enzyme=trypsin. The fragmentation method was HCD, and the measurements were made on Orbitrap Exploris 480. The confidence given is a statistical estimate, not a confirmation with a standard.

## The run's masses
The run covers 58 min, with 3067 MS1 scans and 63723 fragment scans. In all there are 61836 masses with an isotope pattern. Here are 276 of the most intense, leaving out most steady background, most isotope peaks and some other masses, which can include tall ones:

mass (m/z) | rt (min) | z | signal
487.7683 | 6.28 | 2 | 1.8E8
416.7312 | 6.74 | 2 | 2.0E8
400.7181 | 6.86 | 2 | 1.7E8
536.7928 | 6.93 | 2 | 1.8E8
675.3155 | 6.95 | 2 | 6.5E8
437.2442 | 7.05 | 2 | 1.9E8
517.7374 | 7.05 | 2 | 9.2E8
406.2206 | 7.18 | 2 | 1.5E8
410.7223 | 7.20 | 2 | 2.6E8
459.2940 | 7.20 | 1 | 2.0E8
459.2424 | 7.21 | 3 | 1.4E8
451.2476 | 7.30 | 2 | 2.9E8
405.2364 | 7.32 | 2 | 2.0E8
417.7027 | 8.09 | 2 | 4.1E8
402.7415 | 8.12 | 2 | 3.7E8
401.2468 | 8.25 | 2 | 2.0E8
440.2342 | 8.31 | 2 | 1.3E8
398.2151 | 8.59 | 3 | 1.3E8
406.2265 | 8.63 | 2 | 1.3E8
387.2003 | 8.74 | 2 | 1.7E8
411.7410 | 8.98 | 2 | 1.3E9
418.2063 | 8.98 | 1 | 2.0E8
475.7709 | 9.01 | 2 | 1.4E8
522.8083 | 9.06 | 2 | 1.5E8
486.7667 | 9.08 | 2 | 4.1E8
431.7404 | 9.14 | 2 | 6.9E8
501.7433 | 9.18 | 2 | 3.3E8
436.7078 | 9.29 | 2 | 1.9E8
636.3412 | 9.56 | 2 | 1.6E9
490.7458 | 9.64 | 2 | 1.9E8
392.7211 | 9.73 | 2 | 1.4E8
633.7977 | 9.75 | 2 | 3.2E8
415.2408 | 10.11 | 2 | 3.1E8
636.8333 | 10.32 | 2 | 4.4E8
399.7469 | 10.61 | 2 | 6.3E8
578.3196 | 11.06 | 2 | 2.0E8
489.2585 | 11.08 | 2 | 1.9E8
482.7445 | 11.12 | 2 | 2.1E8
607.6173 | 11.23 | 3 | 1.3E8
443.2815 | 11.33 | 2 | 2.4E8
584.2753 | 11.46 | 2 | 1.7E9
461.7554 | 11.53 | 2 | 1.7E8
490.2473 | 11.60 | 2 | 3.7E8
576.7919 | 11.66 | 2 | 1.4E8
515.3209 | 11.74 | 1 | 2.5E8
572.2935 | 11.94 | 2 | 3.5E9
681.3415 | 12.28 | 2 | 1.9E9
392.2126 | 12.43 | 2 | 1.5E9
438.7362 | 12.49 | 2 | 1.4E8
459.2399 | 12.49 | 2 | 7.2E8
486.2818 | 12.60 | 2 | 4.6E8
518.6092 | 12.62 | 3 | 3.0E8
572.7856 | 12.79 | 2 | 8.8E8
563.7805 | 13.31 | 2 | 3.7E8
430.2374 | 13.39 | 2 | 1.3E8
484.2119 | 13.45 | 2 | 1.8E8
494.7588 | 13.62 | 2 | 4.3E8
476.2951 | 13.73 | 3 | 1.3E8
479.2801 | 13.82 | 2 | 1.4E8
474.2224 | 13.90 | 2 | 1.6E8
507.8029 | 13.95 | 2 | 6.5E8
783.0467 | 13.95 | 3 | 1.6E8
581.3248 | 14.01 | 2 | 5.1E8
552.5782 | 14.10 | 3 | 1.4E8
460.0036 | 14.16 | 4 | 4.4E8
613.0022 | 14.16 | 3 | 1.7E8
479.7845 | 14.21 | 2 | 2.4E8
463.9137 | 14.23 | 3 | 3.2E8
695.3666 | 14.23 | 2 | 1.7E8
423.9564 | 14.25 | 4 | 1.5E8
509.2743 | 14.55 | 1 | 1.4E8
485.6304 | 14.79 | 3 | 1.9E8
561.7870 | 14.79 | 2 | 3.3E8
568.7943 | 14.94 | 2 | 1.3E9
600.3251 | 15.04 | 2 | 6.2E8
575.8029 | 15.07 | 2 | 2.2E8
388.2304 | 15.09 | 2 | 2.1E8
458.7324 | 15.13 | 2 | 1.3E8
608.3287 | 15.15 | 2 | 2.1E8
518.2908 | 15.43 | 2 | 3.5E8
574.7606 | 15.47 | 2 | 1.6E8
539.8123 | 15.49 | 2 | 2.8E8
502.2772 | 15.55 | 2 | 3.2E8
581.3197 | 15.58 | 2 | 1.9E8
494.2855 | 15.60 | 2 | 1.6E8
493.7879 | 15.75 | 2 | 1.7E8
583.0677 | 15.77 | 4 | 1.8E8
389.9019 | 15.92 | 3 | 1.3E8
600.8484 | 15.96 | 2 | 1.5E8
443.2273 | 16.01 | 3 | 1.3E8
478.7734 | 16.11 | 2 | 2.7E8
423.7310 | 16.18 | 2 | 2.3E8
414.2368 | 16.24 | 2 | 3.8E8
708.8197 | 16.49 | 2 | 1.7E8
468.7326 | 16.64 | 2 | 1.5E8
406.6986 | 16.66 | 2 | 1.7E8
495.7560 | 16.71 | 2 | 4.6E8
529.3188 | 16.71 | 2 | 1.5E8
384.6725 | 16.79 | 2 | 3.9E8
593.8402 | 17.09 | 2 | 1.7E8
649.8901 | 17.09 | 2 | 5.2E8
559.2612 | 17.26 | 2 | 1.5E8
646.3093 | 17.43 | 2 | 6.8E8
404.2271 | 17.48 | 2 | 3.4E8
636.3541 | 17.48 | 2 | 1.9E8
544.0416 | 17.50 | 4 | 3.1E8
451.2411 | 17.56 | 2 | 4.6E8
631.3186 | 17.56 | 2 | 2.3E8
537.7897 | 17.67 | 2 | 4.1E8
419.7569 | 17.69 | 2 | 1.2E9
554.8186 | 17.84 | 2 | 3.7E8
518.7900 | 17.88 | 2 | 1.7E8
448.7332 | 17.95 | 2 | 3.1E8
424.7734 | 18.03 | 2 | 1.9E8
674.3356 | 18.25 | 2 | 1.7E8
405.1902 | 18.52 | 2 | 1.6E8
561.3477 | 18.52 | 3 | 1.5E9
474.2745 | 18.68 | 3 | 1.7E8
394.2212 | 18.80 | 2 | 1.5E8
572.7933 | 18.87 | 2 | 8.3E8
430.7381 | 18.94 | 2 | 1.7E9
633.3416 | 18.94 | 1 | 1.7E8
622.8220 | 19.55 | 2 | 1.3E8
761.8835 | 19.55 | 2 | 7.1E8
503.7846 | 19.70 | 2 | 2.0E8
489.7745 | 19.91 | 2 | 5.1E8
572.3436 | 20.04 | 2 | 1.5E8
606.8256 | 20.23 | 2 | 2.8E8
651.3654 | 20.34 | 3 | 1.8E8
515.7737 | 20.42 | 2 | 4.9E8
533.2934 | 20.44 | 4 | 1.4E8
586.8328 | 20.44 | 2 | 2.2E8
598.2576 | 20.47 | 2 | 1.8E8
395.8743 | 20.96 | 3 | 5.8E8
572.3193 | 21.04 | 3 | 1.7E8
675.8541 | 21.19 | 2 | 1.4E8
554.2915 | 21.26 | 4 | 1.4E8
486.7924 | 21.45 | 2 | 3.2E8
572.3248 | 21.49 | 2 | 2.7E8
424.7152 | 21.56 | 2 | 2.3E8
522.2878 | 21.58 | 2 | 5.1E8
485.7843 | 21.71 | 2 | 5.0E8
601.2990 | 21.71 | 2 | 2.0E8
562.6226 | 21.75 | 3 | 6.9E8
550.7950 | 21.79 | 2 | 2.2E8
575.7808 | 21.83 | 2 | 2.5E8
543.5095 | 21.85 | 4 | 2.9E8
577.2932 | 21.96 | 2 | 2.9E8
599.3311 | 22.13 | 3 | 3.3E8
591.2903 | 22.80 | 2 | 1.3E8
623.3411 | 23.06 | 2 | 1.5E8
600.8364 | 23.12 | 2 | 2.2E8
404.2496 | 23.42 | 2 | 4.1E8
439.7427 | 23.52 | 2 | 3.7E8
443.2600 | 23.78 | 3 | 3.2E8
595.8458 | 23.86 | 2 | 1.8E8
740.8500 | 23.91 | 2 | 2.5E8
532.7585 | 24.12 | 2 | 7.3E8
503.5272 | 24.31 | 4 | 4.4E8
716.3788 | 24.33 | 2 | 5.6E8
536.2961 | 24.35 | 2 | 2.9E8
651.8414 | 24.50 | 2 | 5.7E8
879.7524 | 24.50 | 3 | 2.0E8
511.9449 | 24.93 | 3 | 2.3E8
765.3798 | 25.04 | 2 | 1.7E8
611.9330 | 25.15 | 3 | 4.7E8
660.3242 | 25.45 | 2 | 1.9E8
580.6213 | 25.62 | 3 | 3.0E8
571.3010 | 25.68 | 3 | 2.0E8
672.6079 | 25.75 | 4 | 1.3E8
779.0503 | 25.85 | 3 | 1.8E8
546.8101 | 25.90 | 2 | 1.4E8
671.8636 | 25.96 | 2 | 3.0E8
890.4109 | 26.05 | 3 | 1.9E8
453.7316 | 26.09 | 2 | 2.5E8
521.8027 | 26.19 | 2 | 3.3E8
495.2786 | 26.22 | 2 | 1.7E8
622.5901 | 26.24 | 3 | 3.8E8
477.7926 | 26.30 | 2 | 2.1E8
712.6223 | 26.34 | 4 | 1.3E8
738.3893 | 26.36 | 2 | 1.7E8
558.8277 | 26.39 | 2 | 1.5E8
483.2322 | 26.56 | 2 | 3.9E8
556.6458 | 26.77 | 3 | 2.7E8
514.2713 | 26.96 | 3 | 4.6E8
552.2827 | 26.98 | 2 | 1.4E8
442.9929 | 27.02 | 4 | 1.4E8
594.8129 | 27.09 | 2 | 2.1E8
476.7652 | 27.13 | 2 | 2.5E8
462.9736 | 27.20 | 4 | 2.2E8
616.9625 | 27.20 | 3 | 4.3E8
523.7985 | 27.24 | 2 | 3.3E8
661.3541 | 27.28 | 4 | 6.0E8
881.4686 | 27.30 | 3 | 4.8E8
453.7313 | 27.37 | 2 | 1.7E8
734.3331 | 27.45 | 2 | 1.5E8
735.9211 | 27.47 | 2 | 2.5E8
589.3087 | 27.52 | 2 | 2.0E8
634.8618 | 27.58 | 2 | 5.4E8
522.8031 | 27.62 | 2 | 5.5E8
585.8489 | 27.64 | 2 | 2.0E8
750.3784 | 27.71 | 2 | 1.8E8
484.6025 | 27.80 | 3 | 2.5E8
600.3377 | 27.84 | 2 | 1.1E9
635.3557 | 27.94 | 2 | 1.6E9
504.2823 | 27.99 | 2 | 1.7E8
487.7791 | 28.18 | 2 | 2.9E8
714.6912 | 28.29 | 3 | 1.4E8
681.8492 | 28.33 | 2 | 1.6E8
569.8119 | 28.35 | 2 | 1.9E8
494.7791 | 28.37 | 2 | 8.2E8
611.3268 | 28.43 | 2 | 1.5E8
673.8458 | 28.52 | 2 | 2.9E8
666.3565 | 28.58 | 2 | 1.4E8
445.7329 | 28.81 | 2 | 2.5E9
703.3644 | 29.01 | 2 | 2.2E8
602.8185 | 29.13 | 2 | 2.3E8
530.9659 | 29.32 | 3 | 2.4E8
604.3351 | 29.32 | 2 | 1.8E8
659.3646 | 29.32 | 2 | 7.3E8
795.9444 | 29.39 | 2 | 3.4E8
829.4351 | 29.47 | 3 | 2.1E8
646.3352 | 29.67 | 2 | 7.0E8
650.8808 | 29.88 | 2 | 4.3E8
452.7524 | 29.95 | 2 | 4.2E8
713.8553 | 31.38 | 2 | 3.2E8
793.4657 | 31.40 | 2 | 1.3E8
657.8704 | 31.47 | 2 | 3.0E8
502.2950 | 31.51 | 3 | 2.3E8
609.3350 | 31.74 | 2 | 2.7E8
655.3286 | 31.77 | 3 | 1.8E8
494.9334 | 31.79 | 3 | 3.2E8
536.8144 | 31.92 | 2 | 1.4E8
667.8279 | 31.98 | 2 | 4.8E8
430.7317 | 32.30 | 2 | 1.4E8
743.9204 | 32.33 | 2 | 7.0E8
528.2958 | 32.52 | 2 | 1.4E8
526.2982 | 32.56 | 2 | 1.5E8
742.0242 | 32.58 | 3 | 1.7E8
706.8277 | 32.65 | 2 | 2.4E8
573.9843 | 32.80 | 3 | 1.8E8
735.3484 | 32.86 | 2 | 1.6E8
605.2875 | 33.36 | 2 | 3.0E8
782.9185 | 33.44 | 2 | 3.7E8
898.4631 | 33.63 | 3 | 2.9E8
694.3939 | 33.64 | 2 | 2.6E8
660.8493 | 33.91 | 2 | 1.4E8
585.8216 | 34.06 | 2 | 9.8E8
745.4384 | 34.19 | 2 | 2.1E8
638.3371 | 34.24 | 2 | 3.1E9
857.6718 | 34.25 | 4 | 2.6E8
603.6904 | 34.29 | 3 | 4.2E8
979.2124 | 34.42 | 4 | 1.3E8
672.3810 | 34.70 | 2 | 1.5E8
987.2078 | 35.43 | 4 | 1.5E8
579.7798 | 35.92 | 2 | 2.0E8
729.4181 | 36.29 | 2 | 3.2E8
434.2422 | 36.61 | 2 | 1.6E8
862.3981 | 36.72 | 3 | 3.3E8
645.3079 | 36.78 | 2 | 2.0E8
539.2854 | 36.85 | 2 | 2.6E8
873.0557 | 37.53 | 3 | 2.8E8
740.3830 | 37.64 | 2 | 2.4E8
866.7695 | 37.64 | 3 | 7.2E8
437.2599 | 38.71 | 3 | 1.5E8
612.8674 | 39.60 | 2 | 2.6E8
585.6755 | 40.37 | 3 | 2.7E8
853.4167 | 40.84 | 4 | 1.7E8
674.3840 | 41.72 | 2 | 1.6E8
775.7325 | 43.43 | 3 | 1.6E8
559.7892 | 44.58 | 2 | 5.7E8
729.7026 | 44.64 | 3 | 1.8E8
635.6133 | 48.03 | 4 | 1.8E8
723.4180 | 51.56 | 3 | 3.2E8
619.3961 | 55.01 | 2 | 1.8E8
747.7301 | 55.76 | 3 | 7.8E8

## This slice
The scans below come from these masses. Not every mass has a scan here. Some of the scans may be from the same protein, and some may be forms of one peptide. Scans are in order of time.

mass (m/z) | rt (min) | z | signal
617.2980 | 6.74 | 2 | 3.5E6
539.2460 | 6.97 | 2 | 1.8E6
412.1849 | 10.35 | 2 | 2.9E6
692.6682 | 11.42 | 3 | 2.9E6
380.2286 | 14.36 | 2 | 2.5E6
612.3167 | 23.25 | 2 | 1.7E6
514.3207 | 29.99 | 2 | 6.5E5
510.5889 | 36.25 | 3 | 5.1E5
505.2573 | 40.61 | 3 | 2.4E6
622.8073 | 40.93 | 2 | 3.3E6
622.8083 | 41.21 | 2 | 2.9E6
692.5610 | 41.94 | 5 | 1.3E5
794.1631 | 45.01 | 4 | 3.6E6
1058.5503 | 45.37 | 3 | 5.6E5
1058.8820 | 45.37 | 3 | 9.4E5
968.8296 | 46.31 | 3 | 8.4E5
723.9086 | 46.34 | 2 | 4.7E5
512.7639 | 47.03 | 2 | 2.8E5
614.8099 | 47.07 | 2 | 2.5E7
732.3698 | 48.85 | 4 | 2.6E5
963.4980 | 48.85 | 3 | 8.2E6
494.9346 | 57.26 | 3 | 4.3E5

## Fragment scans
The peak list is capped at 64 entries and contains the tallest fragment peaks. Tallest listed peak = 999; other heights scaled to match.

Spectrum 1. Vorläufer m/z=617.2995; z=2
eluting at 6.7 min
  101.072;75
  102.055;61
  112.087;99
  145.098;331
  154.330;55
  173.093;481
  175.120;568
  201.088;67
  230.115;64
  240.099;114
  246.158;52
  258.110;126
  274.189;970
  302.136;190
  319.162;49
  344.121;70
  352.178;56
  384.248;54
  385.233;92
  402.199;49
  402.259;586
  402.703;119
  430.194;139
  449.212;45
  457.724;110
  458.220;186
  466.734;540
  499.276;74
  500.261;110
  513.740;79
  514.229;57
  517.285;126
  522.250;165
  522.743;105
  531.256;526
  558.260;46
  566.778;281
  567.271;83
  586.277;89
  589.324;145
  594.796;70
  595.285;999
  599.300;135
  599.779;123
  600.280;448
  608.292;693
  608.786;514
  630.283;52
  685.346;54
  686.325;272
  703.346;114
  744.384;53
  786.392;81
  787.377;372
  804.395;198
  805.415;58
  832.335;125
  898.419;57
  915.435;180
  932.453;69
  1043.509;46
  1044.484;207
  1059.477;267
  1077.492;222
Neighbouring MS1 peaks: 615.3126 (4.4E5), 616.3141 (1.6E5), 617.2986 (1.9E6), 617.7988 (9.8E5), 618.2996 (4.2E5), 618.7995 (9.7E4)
Interpreted peaks:
175.120  y1+ +R
402.259  y3+ +AR
517.285  y4+ +D
703.346  y6+ +GE
352.178  y6++
804.395  y7+ +T
402.703  y7++
932.453  y8+ +Q
466.734  y8++
531.256  y9++ +E
566.778  y10++ +A
173.093  b2+ +TA
302.136  b3+ +E
430.194  b4+ +Q
832.335  b8+
1059.477  b10+ +AR
384.248  y3-H2O+
385.233  y3-NH3+
499.276  y4-H2O+
500.261  y4-NH3+
685.346  y6-H2O+
686.325  y6-NH3+
786.392  y7-H2O+
787.377  y7-NH3+
915.435  y8-NH3+
457.724  y8-H2O++
458.220  y8-NH3++
1044.484  y9-NH3+
522.250  y9-H2O++
522.743  y9-NH3++
558.260  y10-NH3++
145.098  a2+
402.199  a4+
608.292  parent-H2O++
608.786  parent-NH3++
201.088  int AE
230.115  int QT
240.099  int EQ-H2O
258.110  int EQ
101.072  Q immonium
102.055  E immonium
112.087  R-NH3 immonium
First choice: TAEQTGEDARR
Reliability: confident, 99%
Source protein: Transcriptional regulator (C3Y92_10560, A0A4P6HKF2, Solidesulfovibrio carbinolicus)

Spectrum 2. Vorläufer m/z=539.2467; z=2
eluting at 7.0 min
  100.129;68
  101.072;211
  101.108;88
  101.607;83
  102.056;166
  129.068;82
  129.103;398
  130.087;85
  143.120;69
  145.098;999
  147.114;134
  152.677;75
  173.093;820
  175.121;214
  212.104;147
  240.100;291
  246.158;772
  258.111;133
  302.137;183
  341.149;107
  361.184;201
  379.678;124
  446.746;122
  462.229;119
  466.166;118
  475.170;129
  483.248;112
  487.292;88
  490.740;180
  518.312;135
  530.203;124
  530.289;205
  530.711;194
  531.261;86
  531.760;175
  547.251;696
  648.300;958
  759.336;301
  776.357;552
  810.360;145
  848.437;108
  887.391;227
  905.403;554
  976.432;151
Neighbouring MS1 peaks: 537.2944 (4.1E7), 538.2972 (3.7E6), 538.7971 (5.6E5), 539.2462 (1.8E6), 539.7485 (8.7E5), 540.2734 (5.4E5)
Compared with scan 1, this peptide measures about 156.11 Da lighter. The peaks in common include scan 1's b2+, b3+ and y1+. Shifted by that mass: scan 1's y3+ to 246.158 (y2+ here), y4+ to 361.184 (y3+ here), y6+ to 547.251 (y5+ here), y7+ to 648.300 (y6+ here), y8+ to 776.357 (y7+ here).
Interpreted peaks:
175.121  y1+ +R
246.158  y2+ +A
361.184  y3+ +D
547.251  y5+ +GE
648.300  y6+ +T
776.357  y7+ +Q
905.403  y8+ +E
976.432  y9+ +A
173.093  b2+ +TA
302.137  b3+ +E
759.336  y7-NH3+
379.678  y7-H2O++
887.391  y8-H2O+
145.098  a2+
240.100  int EQ-H2O
258.111  int EQ
101.072  Q immonium
102.056  E immonium
First choice: TAEQTGEDAR
Reliability: confident, 99%
Source protein: Transcriptional regulator (C3Y92_10560, A0A4P6HKF2, Solidesulfovibrio carbinolicus)

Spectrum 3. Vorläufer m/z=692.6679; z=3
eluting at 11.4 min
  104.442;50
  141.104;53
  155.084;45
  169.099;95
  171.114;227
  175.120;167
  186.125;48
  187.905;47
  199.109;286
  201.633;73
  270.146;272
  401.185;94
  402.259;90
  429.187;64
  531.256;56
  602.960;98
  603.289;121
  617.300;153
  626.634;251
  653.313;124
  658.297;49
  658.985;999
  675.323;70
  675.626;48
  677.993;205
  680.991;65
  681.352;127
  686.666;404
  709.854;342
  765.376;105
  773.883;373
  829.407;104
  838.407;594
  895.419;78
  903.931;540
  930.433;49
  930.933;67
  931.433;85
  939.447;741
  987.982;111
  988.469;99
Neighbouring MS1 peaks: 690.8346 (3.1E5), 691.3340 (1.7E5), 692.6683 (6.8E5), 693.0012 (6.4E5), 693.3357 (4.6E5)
Compared with scan 1, this peptide measures about 842.40 Da heavier. The peaks in common include that scan's y1+, y3+ and y9++. Moved by the same mass, divided by the ion's charge: scan 1's y10++ to 987.982 (y18++ here).
Interpreted peaks:
175.120  y1+ +R
402.259  y3+ +AR
201.633  y3++
531.256  y9++
617.300  y11++ +TA
681.352  y12++ +K
709.854  y13++ +G
773.883  y14++ +Q
838.407  y15++ +E
903.931  y16++ +M
939.447  y17++ +A
626.634  y17+++
987.982  y18++ +P
658.985  y18+++
199.109  b2+ +TP
270.146  b3+ +A
401.185  b4+ +M
658.297  b6+ +EQ
765.376  y14-NH3++
829.407  y15-H2O++
895.419  y16-NH3++
930.433  y17-H2O++
930.933  y17-NH3++
171.114  a2+
686.666  parent-H2O+++
141.104  int PA-CO
169.099  int PA
186.125  int GK
931.433  y17-NH3++ M+1
First choice: TPAMEQGKTAEQTGEDARR
Reliability: confident, 99%
Source protein: Transcriptional regulator (C3Y92_10560, A0A4P6HKF2, Solidesulfovibrio carbinolicus)

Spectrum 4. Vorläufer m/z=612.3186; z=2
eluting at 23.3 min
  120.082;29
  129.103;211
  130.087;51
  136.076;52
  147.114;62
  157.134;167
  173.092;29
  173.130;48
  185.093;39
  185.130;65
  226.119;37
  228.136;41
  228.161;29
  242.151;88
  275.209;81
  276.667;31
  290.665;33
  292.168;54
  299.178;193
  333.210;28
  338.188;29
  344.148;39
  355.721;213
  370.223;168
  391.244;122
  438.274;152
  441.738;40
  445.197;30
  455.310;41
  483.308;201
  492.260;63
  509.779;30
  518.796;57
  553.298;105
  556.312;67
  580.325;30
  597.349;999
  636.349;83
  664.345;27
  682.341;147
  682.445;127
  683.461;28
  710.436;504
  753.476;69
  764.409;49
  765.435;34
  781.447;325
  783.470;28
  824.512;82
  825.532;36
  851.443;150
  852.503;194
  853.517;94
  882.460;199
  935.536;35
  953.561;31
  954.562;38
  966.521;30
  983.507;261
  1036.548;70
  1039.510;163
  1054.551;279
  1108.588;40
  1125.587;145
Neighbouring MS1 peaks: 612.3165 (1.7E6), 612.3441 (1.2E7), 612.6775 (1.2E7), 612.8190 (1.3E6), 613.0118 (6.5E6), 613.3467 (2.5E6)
Interpreted peaks:
338.188  y2+ +YR
636.349  y5+ +ANI
764.409  y6+ +Q
851.443  y7+ +S
1039.510  y9+ +GM
185.130  b2+ +AL
242.151  b3+ +G
157.134  a2+
136.076  Y immonium
First choice: ALGMSQANIYR
Reliability: fairly confident, 90%
Source protein: TetR/AcrR family transcriptional regulator (C3Y92_16860, A0A4P6HNJ2, Solidesulfovibrio carbinolicus)
Probable second peptide in the scan: RVNINIAATTVEDYKK (3+), giving y1+ 147.114, y2+ 275.209, b3+ 370.223, y3+ 438.274, b4+ 483.308, b5+ 597.349, y5+ 682.341, b6+ 710.436, y7+ 882.460, b9+ 953.561, y8+ 983.507, y9+ 1054.551, y10+ 1125.587

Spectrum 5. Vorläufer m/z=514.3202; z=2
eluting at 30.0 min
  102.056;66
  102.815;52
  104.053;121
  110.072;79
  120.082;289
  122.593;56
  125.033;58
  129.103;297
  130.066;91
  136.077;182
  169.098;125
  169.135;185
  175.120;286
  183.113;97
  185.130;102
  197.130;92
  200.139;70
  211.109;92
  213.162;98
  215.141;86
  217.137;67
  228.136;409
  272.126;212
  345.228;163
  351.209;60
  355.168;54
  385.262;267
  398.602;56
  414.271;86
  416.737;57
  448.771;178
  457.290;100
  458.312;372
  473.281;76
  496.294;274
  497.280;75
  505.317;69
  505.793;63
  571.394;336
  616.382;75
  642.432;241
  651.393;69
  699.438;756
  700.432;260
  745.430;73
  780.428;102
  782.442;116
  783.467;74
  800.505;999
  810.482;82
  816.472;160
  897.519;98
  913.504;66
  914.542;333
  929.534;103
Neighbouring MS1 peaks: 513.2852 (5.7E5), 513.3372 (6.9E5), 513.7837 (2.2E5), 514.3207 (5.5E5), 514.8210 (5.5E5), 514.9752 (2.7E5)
Interpreted peaks:
175.120  y1+ +R
345.228  y3+ +GL
458.312  y4+ +L
571.394  y5+ +I
642.432  y6+ +A
800.505  y8+ +TG
914.542  y9+ +N
228.136  b2+ +LN
783.467  y8-NH3+
897.519  y9-NH3+
448.771  y9-H2O++
211.109  b2-NH3+
200.139  a2+
505.317  parent-H2O++
185.130  int AI
First choice: LNTGAILGLR
Reliability: confident, 99%
Source protein: Sulfate transporter (C3Y92_07340, A0A4V0YQP8, Solidesulfovibrio carbinolicus)

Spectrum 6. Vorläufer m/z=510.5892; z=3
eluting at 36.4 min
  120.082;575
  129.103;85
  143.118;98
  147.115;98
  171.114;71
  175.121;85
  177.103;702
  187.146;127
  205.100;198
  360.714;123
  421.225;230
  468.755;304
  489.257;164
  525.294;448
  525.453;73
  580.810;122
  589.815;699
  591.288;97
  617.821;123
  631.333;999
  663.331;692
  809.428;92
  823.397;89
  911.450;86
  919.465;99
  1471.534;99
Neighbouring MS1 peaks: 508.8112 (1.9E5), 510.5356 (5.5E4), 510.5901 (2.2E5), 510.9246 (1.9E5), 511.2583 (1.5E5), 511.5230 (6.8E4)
Interpreted peaks:
175.121  y1+ +R
360.714  y5++
468.755  y7++ +SE
525.294  y8++ +L
589.815  y9++ +E
663.331  y10++ +M[Oxidation]
205.100  b2+ +GF
919.465  y7-NH3+
580.810  y9-H2O++
631.333  y10-CH4SO++
177.103  a2+
489.257  parent-CH4SO+++
120.082  F immonium
First choice: GFM[Oxidation]ELSELFRER
Reliability: confident, 99%
Source protein: Thiamine S protein (C3Y92_00785, A0A4P6HFC4, Solidesulfovibrio carbinolicus)

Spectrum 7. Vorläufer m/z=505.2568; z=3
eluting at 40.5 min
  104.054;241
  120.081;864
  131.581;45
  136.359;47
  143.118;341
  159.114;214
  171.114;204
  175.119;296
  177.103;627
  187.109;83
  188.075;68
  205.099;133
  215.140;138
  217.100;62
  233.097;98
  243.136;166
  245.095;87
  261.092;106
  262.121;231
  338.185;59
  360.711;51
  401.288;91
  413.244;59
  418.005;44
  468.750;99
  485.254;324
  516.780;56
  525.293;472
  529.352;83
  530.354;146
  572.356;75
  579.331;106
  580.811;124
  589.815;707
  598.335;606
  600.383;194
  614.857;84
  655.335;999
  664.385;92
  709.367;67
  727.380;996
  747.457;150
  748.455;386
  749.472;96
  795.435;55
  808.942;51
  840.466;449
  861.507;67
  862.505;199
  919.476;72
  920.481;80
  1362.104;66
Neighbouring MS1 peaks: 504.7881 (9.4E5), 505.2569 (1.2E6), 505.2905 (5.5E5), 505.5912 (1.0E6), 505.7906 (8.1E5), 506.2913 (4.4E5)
Against scan 6, the neutral mass is about 16.00 Da lighter. Shared peaks include that scan's b2+, y1+, y5++, y7++, y8++ and y9++. Moved by the same mass, divided by the ion's charge: that scan's y10++ to 655.335.
Interpreted peaks:
175.119  y1+ +R
360.711  y5++
468.750  y7++ +SE
525.293  y8++ +L
589.815  y9++ +E
655.335  y10++ +M
205.099  b2+ +GF
919.476  y7-NH3+
516.780  y8-NH3++
580.811  y9-H2O++
177.103  a2+
215.140  int EL-CO
233.097  int ME-CO
243.136  int EL
261.092  int ME
104.054  M immonium
120.081  F immonium
920.481  y7-NH3+ M+1
First choice: GFMELSELFRER
Reliability: confident, 99%
Source protein: Thiamine S protein (C3Y92_00785, A0A4P6HFC4, Solidesulfovibrio carbinolicus)
Probable second peptide in the scan: GLIELFYR (2+), giving b2+ 171.114, y2+ 338.185, b4+ 413.244, y3+ 485.254, y4+ 598.335, y5+ 727.380, y6+ 840.466

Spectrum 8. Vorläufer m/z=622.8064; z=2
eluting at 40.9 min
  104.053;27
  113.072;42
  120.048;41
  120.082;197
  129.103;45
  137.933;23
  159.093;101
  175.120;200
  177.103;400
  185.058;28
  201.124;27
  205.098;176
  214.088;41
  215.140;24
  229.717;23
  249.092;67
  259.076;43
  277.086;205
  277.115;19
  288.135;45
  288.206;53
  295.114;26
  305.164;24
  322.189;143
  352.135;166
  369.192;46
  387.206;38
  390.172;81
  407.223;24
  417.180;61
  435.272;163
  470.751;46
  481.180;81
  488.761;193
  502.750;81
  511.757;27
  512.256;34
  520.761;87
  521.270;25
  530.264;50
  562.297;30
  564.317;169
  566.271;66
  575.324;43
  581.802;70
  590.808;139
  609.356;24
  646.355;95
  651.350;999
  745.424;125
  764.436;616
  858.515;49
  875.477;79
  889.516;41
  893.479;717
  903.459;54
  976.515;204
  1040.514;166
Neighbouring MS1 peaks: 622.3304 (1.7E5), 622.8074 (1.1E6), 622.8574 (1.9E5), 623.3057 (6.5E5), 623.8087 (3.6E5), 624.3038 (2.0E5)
Against scan 6, the neutral mass is about 285.15 Da lighter. Recurring here: scan 6's b2+ and y1+. Shifted by that mass, divided by the ion's charge: scan 6's y10++ to 520.761 (y8++ here).
Interpreted peaks:
175.120  y1+ +R
322.189  y2+ +F
435.272  y3+ +L
564.317  y4+ +E
651.350  y5+ +S
764.436  y6+ +L
893.479  y7+ +E
1040.514  y8+ +M[Oxidation]
520.761  y8++
205.098  b2+ +GF
352.135  b3+ +M[Oxidation]
481.180  b4+ +E
305.164  y2-NH3+
976.515  y8-CH4SO+
488.761  y8-CH4SO++
511.757  y8-H2O++
288.135  b3-CH4SO+
417.180  b4-CH4SO+
530.264  b5-CH4SO+
177.103  a2+
590.808  parent-CH4SO++
201.124  int LS
249.092  int M[Oxidation]E-CO
259.076  int M[Oxidation]E-H2O
277.086  int M[Oxidation]E
295.114  int FM[Oxidation]
390.172  int M[Oxidation]EL
104.053  M immonium
120.082  F immonium
512.256  y8-H2O++ M+1
First choice: GFM[Oxidation]ELSELFR
Reliability: confident, 99%
Source protein: Thiamine S protein (C3Y92_00785, A0A4P6HFC4, Solidesulfovibrio carbinolicus)

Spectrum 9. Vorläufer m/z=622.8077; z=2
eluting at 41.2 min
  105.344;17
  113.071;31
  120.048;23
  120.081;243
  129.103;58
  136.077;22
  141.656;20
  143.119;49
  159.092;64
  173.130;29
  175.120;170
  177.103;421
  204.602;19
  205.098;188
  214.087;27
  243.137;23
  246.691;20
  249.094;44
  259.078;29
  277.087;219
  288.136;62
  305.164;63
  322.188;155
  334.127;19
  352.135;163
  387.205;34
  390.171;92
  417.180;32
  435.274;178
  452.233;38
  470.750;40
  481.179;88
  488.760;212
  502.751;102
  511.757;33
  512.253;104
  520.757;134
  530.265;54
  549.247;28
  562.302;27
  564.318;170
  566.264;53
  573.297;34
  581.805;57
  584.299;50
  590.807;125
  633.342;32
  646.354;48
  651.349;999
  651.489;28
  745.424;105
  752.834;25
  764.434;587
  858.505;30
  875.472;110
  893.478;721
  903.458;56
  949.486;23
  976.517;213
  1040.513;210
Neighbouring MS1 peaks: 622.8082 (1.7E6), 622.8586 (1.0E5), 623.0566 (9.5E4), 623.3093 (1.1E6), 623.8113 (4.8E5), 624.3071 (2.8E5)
The same precursor as scan 8 and at about the same time. The peaks in common include scan 8's y2+, y3+, y4+, y5+, y6+, y7+, y8+ and y8++.
Interpreted peaks:
175.120  y1+ +R
322.188  y2+ +F
435.274  y3+ +L
564.318  y4+ +E
651.349  y5+ +S
764.434  y6+ +L
893.478  y7+ +E
1040.513  y8+ +M[Oxidation]
520.757  y8++
205.098  b2+ +GF
352.135  b3+ +M[Oxidation]
481.179  b4+ +E
305.164  y2-NH3+
633.342  y5-H2O+
875.472  y7-H2O+
976.517  y8-CH4SO+
488.760  y8-CH4SO++
511.757  y8-H2O++
288.136  b3-CH4SO+
334.127  b3-H2O+
417.180  b4-CH4SO+
530.265  b5-CH4SO+
177.103  a2+
590.807  parent-CH4SO++
243.137  int EL
259.078  int M[Oxidation]E-H2O
277.087  int M[Oxidation]E
390.171  int M[Oxidation]EL
120.081  F immonium
First choice: GFM[Oxidation]ELSELFR
Reliability: confident, 99%
Source protein: Thiamine S protein (C3Y92_00785, A0A4P6HFC4, Solidesulfovibrio carbinolicus)

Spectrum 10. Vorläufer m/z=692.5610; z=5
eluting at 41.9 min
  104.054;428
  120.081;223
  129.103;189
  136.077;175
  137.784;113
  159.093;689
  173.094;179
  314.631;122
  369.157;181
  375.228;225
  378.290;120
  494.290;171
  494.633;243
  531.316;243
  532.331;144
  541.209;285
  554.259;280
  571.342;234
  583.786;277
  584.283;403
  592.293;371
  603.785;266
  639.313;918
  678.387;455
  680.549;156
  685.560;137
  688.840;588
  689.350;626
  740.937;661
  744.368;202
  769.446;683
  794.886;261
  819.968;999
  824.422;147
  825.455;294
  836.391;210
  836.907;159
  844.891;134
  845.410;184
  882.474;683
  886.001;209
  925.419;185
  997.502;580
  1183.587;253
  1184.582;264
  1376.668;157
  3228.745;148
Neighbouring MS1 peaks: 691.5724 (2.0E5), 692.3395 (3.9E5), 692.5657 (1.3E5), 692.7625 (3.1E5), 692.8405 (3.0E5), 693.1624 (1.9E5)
Interpreted peaks:
571.342  y10++
740.937  y13++ +PEL
494.290  y13+++
769.446  y14++ +G
819.968  y15++ +T
554.259  b9++
603.785  b10++ +V
639.313  b11++ +A
1376.668  b12+ +V
688.840  b12++
794.886  b14++ +PD
845.410  b15++ +T
836.391  b15-H2O++
836.907  b15-NH3++
104.054  M immonium
159.093  W immonium
First choice: ERGWNTPHEVAVPDTMTGPELLALLDVGRER
Reliability: fairly confident, 90%
Source protein: Thiamine S protein (C3Y92_00785, A0A4P6HFC4, Solidesulfovibrio carbinolicus)
Probable second peptide in the scan: EAWDGFFGVVEK (2+), giving y3+ 375.228, y5+ 531.316, y6+ 678.387, y7+ 825.455, y8+ 882.474, y9+ 997.502, y10+ 1183.587

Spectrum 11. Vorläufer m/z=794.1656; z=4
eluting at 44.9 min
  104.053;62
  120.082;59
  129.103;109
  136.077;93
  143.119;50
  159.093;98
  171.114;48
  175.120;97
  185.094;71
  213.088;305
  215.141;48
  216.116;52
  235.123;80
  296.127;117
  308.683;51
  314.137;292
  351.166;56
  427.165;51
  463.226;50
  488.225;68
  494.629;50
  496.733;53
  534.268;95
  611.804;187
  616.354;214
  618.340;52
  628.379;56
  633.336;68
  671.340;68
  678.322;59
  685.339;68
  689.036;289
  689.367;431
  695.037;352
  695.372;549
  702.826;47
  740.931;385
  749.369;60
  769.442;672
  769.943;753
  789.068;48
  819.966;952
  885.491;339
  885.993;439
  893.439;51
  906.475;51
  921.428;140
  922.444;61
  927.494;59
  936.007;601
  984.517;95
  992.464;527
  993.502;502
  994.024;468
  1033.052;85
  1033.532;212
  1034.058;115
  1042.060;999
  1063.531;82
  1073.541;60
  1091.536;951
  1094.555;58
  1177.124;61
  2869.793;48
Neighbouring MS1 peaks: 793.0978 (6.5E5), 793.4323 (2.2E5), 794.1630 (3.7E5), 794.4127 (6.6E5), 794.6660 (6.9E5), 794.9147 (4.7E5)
Compared with scan 10, the neutral mass is about 285.14 Da lighter. The peaks in common include scan 10's y13++, y14++ and y15++. Shifted by that mass, divided by the ion's charge: that scan's b11++ to 496.733 (b9++ here), b12+ to 1091.536 (b10+ here), b15++ to 702.826 (b13++ here).
Interpreted peaks:
175.120  y1+ +R
616.354  y5+
308.683  y5++
740.931  y13++
769.442  y14++ +G
819.966  y15++ +T
885.491  y16++ +M
936.007  y17++ +T
1042.060  y19++ +PD
695.037  y19+++
921.428  b8+
992.464  b9+ +A
496.733  b9++
1091.536  b10+ +V
702.826  b13++ +PDT
1073.541  b20++
927.494  y17-NH3++
984.517  y18-H2O++
1033.052  y19-H2O++
1033.532  y19-NH3++
488.225  b9-NH3++
216.116  a2+
1063.531  a10+
143.119  int VA-CO
171.114  int VA
185.094  int PD-CO
213.088  int PD
296.127  int PDT-H2O
314.137  int PDT
534.268  int PHEVA
633.336  int PHEVAV
104.053  M immonium
159.093  W immonium
695.372  y19+++ M+1
769.943  y14++ M+1
885.993  y16++ M+1
First choice: GWNTPHEVAVPDTMTGPELLALLDVGRER
Reliability: fairly confident, 90%
Source protein: Thiamine S protein (C3Y92_00785, A0A4P6HFC4, Solidesulfovibrio carbinolicus)

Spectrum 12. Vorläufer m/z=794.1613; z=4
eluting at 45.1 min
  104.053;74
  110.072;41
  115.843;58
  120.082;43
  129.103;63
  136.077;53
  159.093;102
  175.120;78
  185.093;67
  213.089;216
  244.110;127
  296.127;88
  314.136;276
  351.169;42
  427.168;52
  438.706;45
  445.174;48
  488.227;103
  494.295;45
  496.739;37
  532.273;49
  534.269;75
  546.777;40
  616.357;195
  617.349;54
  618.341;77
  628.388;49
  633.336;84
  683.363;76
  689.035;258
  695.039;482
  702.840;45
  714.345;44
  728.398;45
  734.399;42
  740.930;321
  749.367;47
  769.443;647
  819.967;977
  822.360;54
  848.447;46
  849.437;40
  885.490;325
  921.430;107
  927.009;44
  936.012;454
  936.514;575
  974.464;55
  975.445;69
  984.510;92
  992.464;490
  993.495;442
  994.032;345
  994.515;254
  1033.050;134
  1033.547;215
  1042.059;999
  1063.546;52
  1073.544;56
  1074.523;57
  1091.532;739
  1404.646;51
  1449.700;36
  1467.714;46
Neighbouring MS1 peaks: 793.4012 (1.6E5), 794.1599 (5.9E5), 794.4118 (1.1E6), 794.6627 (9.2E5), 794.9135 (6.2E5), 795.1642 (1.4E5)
Same precursor as scan 11 and at about the same time. Shared peaks include that scan's y5+, y13++, y14++, y15++, y16++, y17++, y19++ and y19+++.
Interpreted peaks:
175.120  y1+ +R
616.357  y5+
740.930  y13++
494.295  y13+++
769.443  y14++ +G
819.967  y15++ +T
885.490  y16++ +M
936.012  y17++ +T
1042.059  y19++ +PD
695.039  y19+++
244.110  b2+ +GW
822.360  b7+
921.430  b8+ +V
992.464  b9+ +A
496.739  b9++
1091.532  b10+ +V
702.840  b13++ +PDT
927.009  y17-H2O++
984.510  y18-H2O++
1033.050  y19-H2O++
1033.547  y19-NH3++
974.464  b9-H2O+
975.445  b9-NH3+
488.227  b9-NH3++
1063.546  a10+
185.093  int PD-CO
213.089  int PD
296.127  int PDT-H2O
314.136  int PDT
445.174  int PDTM
534.269  int PHEVA
633.336  int PHEVAV
104.053  M immonium
110.072  H immonium
159.093  W immonium
936.514  y17++ M+1
First choice: GWNTPHEVAVPDTMTGPELLALLDVGRER
Reliability: fairly confident, 90%
Source protein: Thiamine S protein (C3Y92_00785, A0A4P6HFC4, Solidesulfovibrio carbinolicus)

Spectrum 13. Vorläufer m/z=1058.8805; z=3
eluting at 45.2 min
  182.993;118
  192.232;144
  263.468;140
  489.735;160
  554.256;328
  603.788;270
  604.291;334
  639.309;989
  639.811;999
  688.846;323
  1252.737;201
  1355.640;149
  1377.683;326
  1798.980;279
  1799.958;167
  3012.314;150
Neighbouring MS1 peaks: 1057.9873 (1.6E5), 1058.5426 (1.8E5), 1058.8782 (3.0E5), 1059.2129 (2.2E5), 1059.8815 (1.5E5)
Interpreted peaks:
1252.737  y12+
489.735  b8++
554.256  b9++ +E
603.788  b10++ +V
639.309  b11++ +A
688.846  b12++ +V
604.291  b10++ M+1
639.811  b11++ M+1
First choice: ERGWNTPHEVAVPDTMTGPELLALLDVGR via the M+1 peak
Reliability: tentative, 60%
Competing matches: something else [tentative, 40%]
Source protein: Thiamine S protein (C3Y92_00785, A0A4P6HFC4, Solidesulfovibrio carbinolicus), if the peptide is right

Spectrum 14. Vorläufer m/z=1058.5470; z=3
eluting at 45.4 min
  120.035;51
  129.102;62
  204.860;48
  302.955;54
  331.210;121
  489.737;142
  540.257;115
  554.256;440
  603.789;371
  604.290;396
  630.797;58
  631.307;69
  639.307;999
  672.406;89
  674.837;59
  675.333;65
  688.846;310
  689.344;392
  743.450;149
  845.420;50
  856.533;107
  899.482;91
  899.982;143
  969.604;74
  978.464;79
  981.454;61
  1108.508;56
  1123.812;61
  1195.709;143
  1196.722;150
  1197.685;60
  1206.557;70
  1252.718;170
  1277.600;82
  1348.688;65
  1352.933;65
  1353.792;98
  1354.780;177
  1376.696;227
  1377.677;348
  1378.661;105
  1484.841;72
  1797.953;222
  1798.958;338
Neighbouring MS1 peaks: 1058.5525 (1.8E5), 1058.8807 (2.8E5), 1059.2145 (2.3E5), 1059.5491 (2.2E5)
Relative to scan 10, the neutral mass is about 285.15 Da lighter. Recurring here: scan 10's b9++, b10++, b11++, b12+, b12++ and b15++.
Interpreted peaks:
331.210  y3+ +VGR
672.406  y6+ +LLD
743.450  y7+ +A
856.533  y8+ +L
969.604  y9+ +L
1195.709  y11+ +PE
1252.718  y12+ +G
1353.792  y13+ +T
1484.841  y14+ +M
1797.953  y17+ +PDT
899.482  y17++
978.464  b8+
489.737  b8++
554.256  b9++ +E
1206.557  b10+ +V
603.789  b10++
1277.600  b11+ +A
639.307  b11++
1376.696  b12+ +V
688.846  b12++
845.420  b15++ +PDT
630.797  b11-NH3++
981.454  b18-NH3++
1348.688  a12+
604.290  b10++ M+1
689.344  b12++ M+1
899.982  y17++ M+1
1196.722  y11+ M+1
1798.958  y17+ M+1
First choice: ERGWNTPHEVAVPDTMTGPELLALLDVGR
Reliability: confident, 99%
Source protein: Thiamine S protein (C3Y92_00785, A0A4P6HFC4, Solidesulfovibrio carbinolicus)

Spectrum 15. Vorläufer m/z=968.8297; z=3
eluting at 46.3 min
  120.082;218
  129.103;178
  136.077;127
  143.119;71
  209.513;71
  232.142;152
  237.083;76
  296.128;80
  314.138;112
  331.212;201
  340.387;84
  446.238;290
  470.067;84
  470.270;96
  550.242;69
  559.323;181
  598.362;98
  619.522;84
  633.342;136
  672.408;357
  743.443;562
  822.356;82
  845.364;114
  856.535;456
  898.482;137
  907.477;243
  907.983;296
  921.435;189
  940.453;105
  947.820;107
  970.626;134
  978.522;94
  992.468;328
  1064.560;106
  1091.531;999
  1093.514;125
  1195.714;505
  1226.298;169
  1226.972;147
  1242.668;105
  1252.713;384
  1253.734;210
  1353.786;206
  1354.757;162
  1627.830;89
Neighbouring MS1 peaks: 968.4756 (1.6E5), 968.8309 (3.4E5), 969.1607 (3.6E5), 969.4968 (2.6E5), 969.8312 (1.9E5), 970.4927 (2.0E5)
Against scan 12, the neutral mass is about 269.15 Da lighter. Shared peaks include scan 12's b7+, b8+, b9+ and b10+. Shifted by that mass, divided by the ion's charge: that scan's y19++ to 907.477 (y17++ here).
Interpreted peaks:
232.142  y2+ +GR
331.212  y3+ +V
446.238  y4+ +D
559.323  y5+ +L
672.408  y6+ +L
743.443  y7+ +A
856.535  y8+ +L
1195.714  y11+ +PEL
598.362  y11++
1353.786  y13+ +TG
907.477  y17++
822.356  b7+
921.435  b8+ +V
992.468  b9+ +A
1091.531  b10+ +V
898.482  y17-H2O++
296.128  int PDT-H2O
314.138  int PDT
633.342  int PHEVAV
907.983  y17++ M+1
First choice: GWNTPHEVAVPDTM[Oxidation]TGPELLALLDVGR
Reliability: confident, 99%
Source protein: Thiamine S protein (C3Y92_00785, A0A4P6HFC4, Solidesulfovibrio carbinolicus)

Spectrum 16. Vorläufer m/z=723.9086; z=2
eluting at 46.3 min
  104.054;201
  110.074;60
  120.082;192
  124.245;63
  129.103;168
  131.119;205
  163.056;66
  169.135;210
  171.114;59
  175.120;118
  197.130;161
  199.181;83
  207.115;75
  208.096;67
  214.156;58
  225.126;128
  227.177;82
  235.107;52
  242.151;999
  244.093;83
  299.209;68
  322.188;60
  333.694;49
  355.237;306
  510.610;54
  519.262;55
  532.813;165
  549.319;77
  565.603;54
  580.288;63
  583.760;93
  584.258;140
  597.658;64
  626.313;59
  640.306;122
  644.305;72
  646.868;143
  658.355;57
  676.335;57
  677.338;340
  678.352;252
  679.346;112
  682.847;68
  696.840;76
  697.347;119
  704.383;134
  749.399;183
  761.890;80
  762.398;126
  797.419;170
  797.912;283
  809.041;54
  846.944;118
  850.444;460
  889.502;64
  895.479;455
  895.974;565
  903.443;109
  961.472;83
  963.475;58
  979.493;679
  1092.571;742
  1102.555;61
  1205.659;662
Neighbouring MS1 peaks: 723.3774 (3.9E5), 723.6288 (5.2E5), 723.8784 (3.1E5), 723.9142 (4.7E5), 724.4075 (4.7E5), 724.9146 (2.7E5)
Interpreted peaks:
175.120  y1+ +R
322.188  y2+ +F
549.319  y4+ +NL
678.352  y5+ +E
749.399  y6+ +A
850.444  y7+ +T
979.493  y8+ +E
1092.571  y9+ +L
1205.659  y10+ +I
242.151  b2+ +LQ
355.237  b3+ +I
961.472  y8-H2O+
658.355  y11-H2O++
225.126  b2-NH3+
214.156  a2+
199.181  int IL-CO
227.177  int IL
244.093  int EN
120.082  F immonium
First choice: LQILETAENLFR
Reliability: confident, 99%
Source protein: TetR/AcrR family transcriptional regulator (C3Y92_16860, A0A4P6HNJ2, Solidesulfovibrio carbinolicus)

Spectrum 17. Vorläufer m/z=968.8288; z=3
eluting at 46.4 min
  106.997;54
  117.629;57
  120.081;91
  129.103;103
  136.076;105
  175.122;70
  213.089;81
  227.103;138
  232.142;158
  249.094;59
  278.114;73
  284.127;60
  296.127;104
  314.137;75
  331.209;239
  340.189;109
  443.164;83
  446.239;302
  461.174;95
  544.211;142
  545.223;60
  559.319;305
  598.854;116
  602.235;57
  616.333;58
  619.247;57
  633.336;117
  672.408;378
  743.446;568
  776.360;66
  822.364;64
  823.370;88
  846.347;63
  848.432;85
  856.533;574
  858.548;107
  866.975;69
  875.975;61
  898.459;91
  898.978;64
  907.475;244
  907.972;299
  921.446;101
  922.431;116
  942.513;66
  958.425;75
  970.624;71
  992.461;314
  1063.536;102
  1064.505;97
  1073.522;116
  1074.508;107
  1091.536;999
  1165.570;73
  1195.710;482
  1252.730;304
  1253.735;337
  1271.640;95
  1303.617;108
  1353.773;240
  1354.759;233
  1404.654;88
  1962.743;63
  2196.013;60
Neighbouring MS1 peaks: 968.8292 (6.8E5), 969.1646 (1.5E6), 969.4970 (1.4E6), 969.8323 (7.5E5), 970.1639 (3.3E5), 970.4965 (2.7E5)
Same precursor as scan 15 and at about the same time. The peaks in common include scan 15's y4+, y5+, y6+, y7+, y8+, y11+, y13+ and y17++.
Interpreted peaks:
175.122  y1+ +R
232.142  y2+ +G
331.209  y3+ +V
446.239  y4+ +D
559.319  y5+ +L
672.408  y6+ +L
743.446  y7+ +A
856.533  y8+ +L
1195.710  y11+ +PEL
1252.730  y12+ +G
1353.773  y13+ +T
907.475  y17++
822.364  b7+
992.461  b9+ +VA
1091.536  b10+ +V
1303.617  b12+ +PD
1404.654  b13+ +T
776.360  b14++ +M[Oxidation]
898.459  y17-H2O++
898.978  y17-NH3++
1073.522  b10-H2O+
1074.508  b10-NH3+
1063.536  a10+
213.089  int PD
227.103  int PE
249.094  int TM[Oxidation]
284.127  int GPE
296.127  int PDT-H2O
314.137  int PDT
340.189  int PEL
461.174  int PDTM[Oxidation]
619.247  int PDTM[Oxidation]TG
633.336  int PHEVAV
907.972  y17++ M+1
1253.735  y12+ M+1
First choice: GWNTPHEVAVPDTM[Oxidation]TGPELLALLDVGR
Reliability: confident, 99%
Source protein: Thiamine S protein (C3Y92_00785, A0A4P6HFC4, Solidesulfovibrio carbinolicus)

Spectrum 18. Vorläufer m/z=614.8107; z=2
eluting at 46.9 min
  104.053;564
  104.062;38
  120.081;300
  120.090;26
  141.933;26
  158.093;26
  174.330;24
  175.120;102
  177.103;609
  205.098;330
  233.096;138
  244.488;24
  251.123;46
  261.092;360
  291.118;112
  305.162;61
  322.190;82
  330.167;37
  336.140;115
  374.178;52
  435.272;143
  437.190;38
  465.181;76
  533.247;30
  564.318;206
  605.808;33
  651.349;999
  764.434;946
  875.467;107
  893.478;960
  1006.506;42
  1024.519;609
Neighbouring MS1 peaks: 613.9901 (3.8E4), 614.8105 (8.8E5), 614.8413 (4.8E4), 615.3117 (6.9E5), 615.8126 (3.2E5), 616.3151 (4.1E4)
Against scan 8, this peptide measures about 15.99 Da lighter. Shared peaks include scan 8's b2+, y1+, y2+, y3+, y4+, y5+, y6+ and y7+. Moved by the same mass: that scan's b3+ to 336.140, b4+ to 465.181, y8+ to 1024.519.
Interpreted peaks:
175.120  y1+ +R
322.190  y2+ +F
435.272  y3+ +L
564.318  y4+ +E
651.349  y5+ +S
764.434  y6+ +L
893.478  y7+ +E
1024.519  y8+ +M
205.098  b2+ +GF
336.140  b3+ +M
465.181  b4+ +E
158.093  y1-NH3+
305.162  y2-NH3+
875.467  y7-H2O+
1006.506  y8-H2O+
177.103  a2+
437.190  a4+
605.808  parent-H2O++
233.096  int ME-CO
261.092  int ME
330.167  int ELS
374.178  int MEL
104.053  M immonium
120.081  F immonium
First choice: GFMELSELFR
Reliability: confident, 99%
Source protein: Thiamine S protein (C3Y92_00785, A0A4P6HFC4, Solidesulfovibrio carbinolicus)

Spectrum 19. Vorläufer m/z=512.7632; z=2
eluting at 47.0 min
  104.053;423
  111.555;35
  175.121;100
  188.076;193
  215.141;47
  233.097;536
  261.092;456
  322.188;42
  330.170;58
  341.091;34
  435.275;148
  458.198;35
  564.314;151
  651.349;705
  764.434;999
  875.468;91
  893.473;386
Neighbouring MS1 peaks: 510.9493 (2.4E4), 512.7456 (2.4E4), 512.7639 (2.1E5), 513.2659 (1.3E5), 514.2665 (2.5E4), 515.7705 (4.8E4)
Against scan 18, the neutral mass is about 204.10 Da lighter. Shared peaks include that scan's y1+, y2+, y3+, y4+, y5+, y6+ and y7+. Shifted by that mass: that scan's b4+ to 261.092 (b2+ here).
Interpreted peaks:
175.121  y1+ +R
322.188  y2+ +F
435.275  y3+ +L
564.314  y4+ +E
651.349  y5+ +S
764.434  y6+ +L
893.473  y7+ +E
261.092  b2+ +ME
875.468  y7-H2O+
233.097  a2+
330.170  int ELS
104.053  M immonium
First choice: MELSELFR
Reliability: confident, 99%
Source protein: Thiamine S protein (C3Y92_00785, A0A4P6HFC4, Solidesulfovibrio carbinolicus)

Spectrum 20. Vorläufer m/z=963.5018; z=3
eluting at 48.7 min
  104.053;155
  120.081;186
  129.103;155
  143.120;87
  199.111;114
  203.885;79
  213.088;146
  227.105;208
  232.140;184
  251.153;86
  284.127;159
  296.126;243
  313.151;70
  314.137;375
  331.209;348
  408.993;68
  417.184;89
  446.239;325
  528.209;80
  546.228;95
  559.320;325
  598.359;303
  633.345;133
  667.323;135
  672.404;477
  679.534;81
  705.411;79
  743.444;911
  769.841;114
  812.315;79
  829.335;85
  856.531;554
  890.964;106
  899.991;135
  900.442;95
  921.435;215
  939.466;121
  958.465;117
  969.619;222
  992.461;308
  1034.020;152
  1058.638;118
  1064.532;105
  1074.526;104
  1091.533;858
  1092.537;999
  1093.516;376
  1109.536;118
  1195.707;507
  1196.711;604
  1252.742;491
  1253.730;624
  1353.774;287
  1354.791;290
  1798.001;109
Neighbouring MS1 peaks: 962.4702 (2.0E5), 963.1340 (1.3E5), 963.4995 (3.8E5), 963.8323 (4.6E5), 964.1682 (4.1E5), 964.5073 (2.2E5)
Against scan 17, the neutral mass is about 15.98 Da lighter. The peaks in common include that scan's y4+, y5+, y6+, y7+, y8+, y11+, y12+ and y13+.
Interpreted peaks:
232.140  y2+ +GR
331.209  y3+ +V
446.239  y4+ +D
559.320  y5+ +L
672.404  y6+ +L
743.444  y7+ +A
856.531  y8+ +L
969.619  y9+ +L
1195.707  y11+ +PE
598.359  y11++
1252.742  y12+ +G
1353.774  y13+ +T
921.435  b8+
992.461  b9+ +A
1091.533  b10+ +V
890.964  y17-NH3++
1064.532  b20-H2O++
213.088  int PD
227.105  int PE
284.127  int GPE
296.126  int PDT-H2O
313.151  int NTP
314.137  int PDT
546.228  int PDTMT
104.053  M immonium
1092.537  b10+ M+1
1196.711  y11+ M+1
First choice: GWNTPHEVAVPDTMTGPELLALLDVGR
Reliability: confident, 99%
Source protein: Thiamine S protein (C3Y92_00785, A0A4P6HFC4, Solidesulfovibrio carbinolicus)

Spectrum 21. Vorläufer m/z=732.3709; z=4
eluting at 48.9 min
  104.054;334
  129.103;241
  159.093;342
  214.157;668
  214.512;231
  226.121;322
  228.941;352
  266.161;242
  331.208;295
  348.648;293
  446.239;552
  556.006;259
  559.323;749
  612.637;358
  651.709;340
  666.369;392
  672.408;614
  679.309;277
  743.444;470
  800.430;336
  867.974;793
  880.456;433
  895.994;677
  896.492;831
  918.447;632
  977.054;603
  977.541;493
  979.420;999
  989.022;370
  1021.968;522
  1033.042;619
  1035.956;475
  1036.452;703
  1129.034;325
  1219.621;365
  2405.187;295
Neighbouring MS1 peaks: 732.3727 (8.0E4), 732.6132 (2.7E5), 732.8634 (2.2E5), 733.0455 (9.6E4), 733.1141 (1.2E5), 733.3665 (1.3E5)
Interpreted peaks:
331.208  y3+ +VGR
446.239  y4+ +D
559.323  y5+ +L
672.408  y6+ +L
743.444  y7+ +A
918.447  y17++
979.420  b18++
1035.956  b19++ +L
104.054  M immonium
159.093  W immonium
1036.452  b19++ M+1
First choice: GWNTPHEVAVPDTM[Oxidation]TGPELLALLDVGR with a sodium ion in place of a proton (+21.982 Da) (unlocalised)
Reliability: doubtful, 15%
Competing matches: GW[Oxidation]NTPHEVAVPDTMTGPELLALLDVGR and a sodium ion in place of a proton (+21.982 Da), position not fixed by the fragments [doubtful, 10%]; GWNTPH[Oxidation]EVAVPDTMTGPELLALLDVGR and a sodium ion in place of a proton (+21.982 Da), position not fixed by the fragments [doubtful, 5%]; something else [leaning, 70%]
The peaks do not settle the modification site.
Source protein: Thiamine S protein (C3Y92_00785, A0A4P6HFC4, Solidesulfovibrio carbinolicus), if the peptide is right

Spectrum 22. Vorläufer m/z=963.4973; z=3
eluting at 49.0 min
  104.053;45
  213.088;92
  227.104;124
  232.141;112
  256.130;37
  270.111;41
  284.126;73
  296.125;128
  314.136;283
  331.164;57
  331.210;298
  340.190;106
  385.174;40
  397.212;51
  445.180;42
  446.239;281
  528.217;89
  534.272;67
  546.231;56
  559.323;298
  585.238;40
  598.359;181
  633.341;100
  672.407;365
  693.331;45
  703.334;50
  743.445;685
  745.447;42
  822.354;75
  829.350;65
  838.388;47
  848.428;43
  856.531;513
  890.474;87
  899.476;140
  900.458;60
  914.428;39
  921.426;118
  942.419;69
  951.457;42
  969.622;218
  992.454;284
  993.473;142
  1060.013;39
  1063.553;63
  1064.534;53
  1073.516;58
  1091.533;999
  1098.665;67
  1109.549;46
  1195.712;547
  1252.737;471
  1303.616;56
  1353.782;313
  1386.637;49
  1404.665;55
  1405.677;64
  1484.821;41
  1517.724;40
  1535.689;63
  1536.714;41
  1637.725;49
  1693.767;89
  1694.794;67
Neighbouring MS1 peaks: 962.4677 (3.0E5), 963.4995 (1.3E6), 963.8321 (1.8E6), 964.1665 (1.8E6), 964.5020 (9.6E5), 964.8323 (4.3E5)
The same precursor as scan 20 and at about the same time. The peaks in common include that scan's y6+, y7+, y8+, y9+, y11+, y11++, y12+ and y13+.
Interpreted peaks:
232.141  y2+ +GR
331.210  y3+ +V
446.239  y4+ +D
559.323  y5+ +L
672.407  y6+ +L
743.445  y7+ +A
856.531  y8+ +L
969.622  y9+ +L
1098.665  y10+ +E
1195.712  y11+ +P
598.359  y11++
1252.737  y12+ +G
1353.782  y13+ +T
1484.821  y14+ +M
899.476  y17++ +PDT
822.354  b7+
921.426  b8+ +V
992.454  b9+ +A
1091.533  b10+ +V
1303.616  b12+ +PD
1404.665  b13+ +T
1535.689  b14+ +M
1693.767  b16+ +TG
1073.516  b20++
890.474  y17-H2O++
1386.637  b13-H2O+
838.388  b16-H2O++
213.088  int PD
227.104  int PE
256.130  int TGP
284.126  int GPE
296.125  int PDT-H2O
314.136  int PDT
340.190  int PEL
385.174  int TGPE
397.212  int GPEL
445.180  int PDTM
534.272  int PHEVA
633.341  int PHEVAV
104.053  M immonium
1405.677  b13+ M+1
First choice: GWNTPHEVAVPDTMTGPELLALLDVGR
Reliability: confident, 99%
Source protein: Thiamine S protein (C3Y92_00785, A0A4P6HFC4, Solidesulfovibrio carbinolicus)

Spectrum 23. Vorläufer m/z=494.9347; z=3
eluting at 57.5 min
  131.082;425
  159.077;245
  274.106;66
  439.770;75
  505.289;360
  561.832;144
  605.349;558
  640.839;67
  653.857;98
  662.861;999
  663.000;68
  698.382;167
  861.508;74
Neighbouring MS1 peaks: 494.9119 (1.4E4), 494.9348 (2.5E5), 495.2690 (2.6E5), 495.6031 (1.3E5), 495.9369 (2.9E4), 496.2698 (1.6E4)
Interpreted peaks: nothing assigned
First choice: no reliable match

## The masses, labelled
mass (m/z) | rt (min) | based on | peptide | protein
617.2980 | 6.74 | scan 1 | TAEQTGEDARR | Transcriptional regulator (A0A4P6HKF2)
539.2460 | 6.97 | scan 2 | TAEQTGEDAR | Transcriptional regulator (A0A4P6HKF2)
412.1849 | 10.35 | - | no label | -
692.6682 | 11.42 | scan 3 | TPAMEQGKTAEQTGEDARR | Transcriptional regulator (A0A4P6HKF2)
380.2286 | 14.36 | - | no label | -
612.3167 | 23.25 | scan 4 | ALGMSQANIYR | TetR/AcrR family transcriptional regulator (A0A4P6HNJ2)
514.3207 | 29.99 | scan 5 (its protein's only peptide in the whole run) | LNTGAILGLR | Sulfate transporter (A0A4V0YQP8) (rests on one peptide)
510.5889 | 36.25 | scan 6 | GFM[Oxidation]ELSELFRER | Thiamine S protein (A0A4P6HFC4)
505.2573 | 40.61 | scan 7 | GFMELSELFRER | Thiamine S protein (A0A4P6HFC4)
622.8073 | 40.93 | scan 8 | GFM[Oxidation]ELSELFR | Thiamine S protein (A0A4P6HFC4)
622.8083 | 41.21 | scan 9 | GFM[Oxidation]ELSELFR | Thiamine S protein (A0A4P6HFC4)
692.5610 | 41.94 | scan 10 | ERGWNTPHEVAVPDTMTGPELLALLDVGRER | Thiamine S protein (A0A4P6HFC4)
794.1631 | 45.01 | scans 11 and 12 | GWNTPHEVAVPDTMTGPELLALLDVGRER | Thiamine S protein (A0A4P6HFC4)
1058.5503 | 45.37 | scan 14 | ERGWNTPHEVAVPDTMTGPELLALLDVGR | Thiamine S protein (A0A4P6HFC4)
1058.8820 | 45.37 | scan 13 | ERGWNTPHEVAVPDTMTGPELLALLDVGR via the M+1 peak (uncertain) | Thiamine S protein (A0A4P6HFC4), if the peptide is right
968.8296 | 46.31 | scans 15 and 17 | GWNTPHEVAVPDTM[Oxidation]TGPELLALLDVGR | Thiamine S protein (A0A4P6HFC4)
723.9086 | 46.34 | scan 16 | LQILETAENLFR | TetR/AcrR family transcriptional regulator (A0A4P6HNJ2)
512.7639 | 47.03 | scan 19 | MELSELFR | Thiamine S protein (A0A4P6HFC4)
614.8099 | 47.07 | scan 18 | GFMELSELFR | Thiamine S protein (A0A4P6HFC4)
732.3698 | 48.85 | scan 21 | GWNTPHEVAVPDTM[Oxidation]TGPELLALLDVGR + a sodium ion in place of a proton (+21.982 Da) (site open) (only a guess) | Thiamine S protein (A0A4P6HFC4), if the peptide is right
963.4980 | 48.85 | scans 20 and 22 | GWNTPHEVAVPDTMTGPELLALLDVGR | Thiamine S protein (A0A4P6HFC4)
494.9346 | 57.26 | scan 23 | no label | -

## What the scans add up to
- Scans 1, 2 and 3: 3 peptides of Transcriptional regulator (C3Y92_10560, A0A4P6HKF2, Solidesulfovibrio carbinolicus). These scans cover residues 87-105 of its 105 residues.
- Scans 4 and 16: 2 peptides of TetR/AcrR family transcriptional regulator (C3Y92_16860, A0A4P6HNJ2, Solidesulfovibrio carbinolicus). These scans cover residues 16-27 and 42-52 of its 211 residues.
- Scans 6, 7, 8, 9, 10, 11, 12, 14, 15, 17, 18, 19, 20 and 22: 7 peptides of Thiamine S protein (C3Y92_00785, A0A4P6HFC4, Solidesulfovibrio carbinolicus). These scans cover residues 9-49 of its 94 residues. Scans 13 and 21 may belong here too.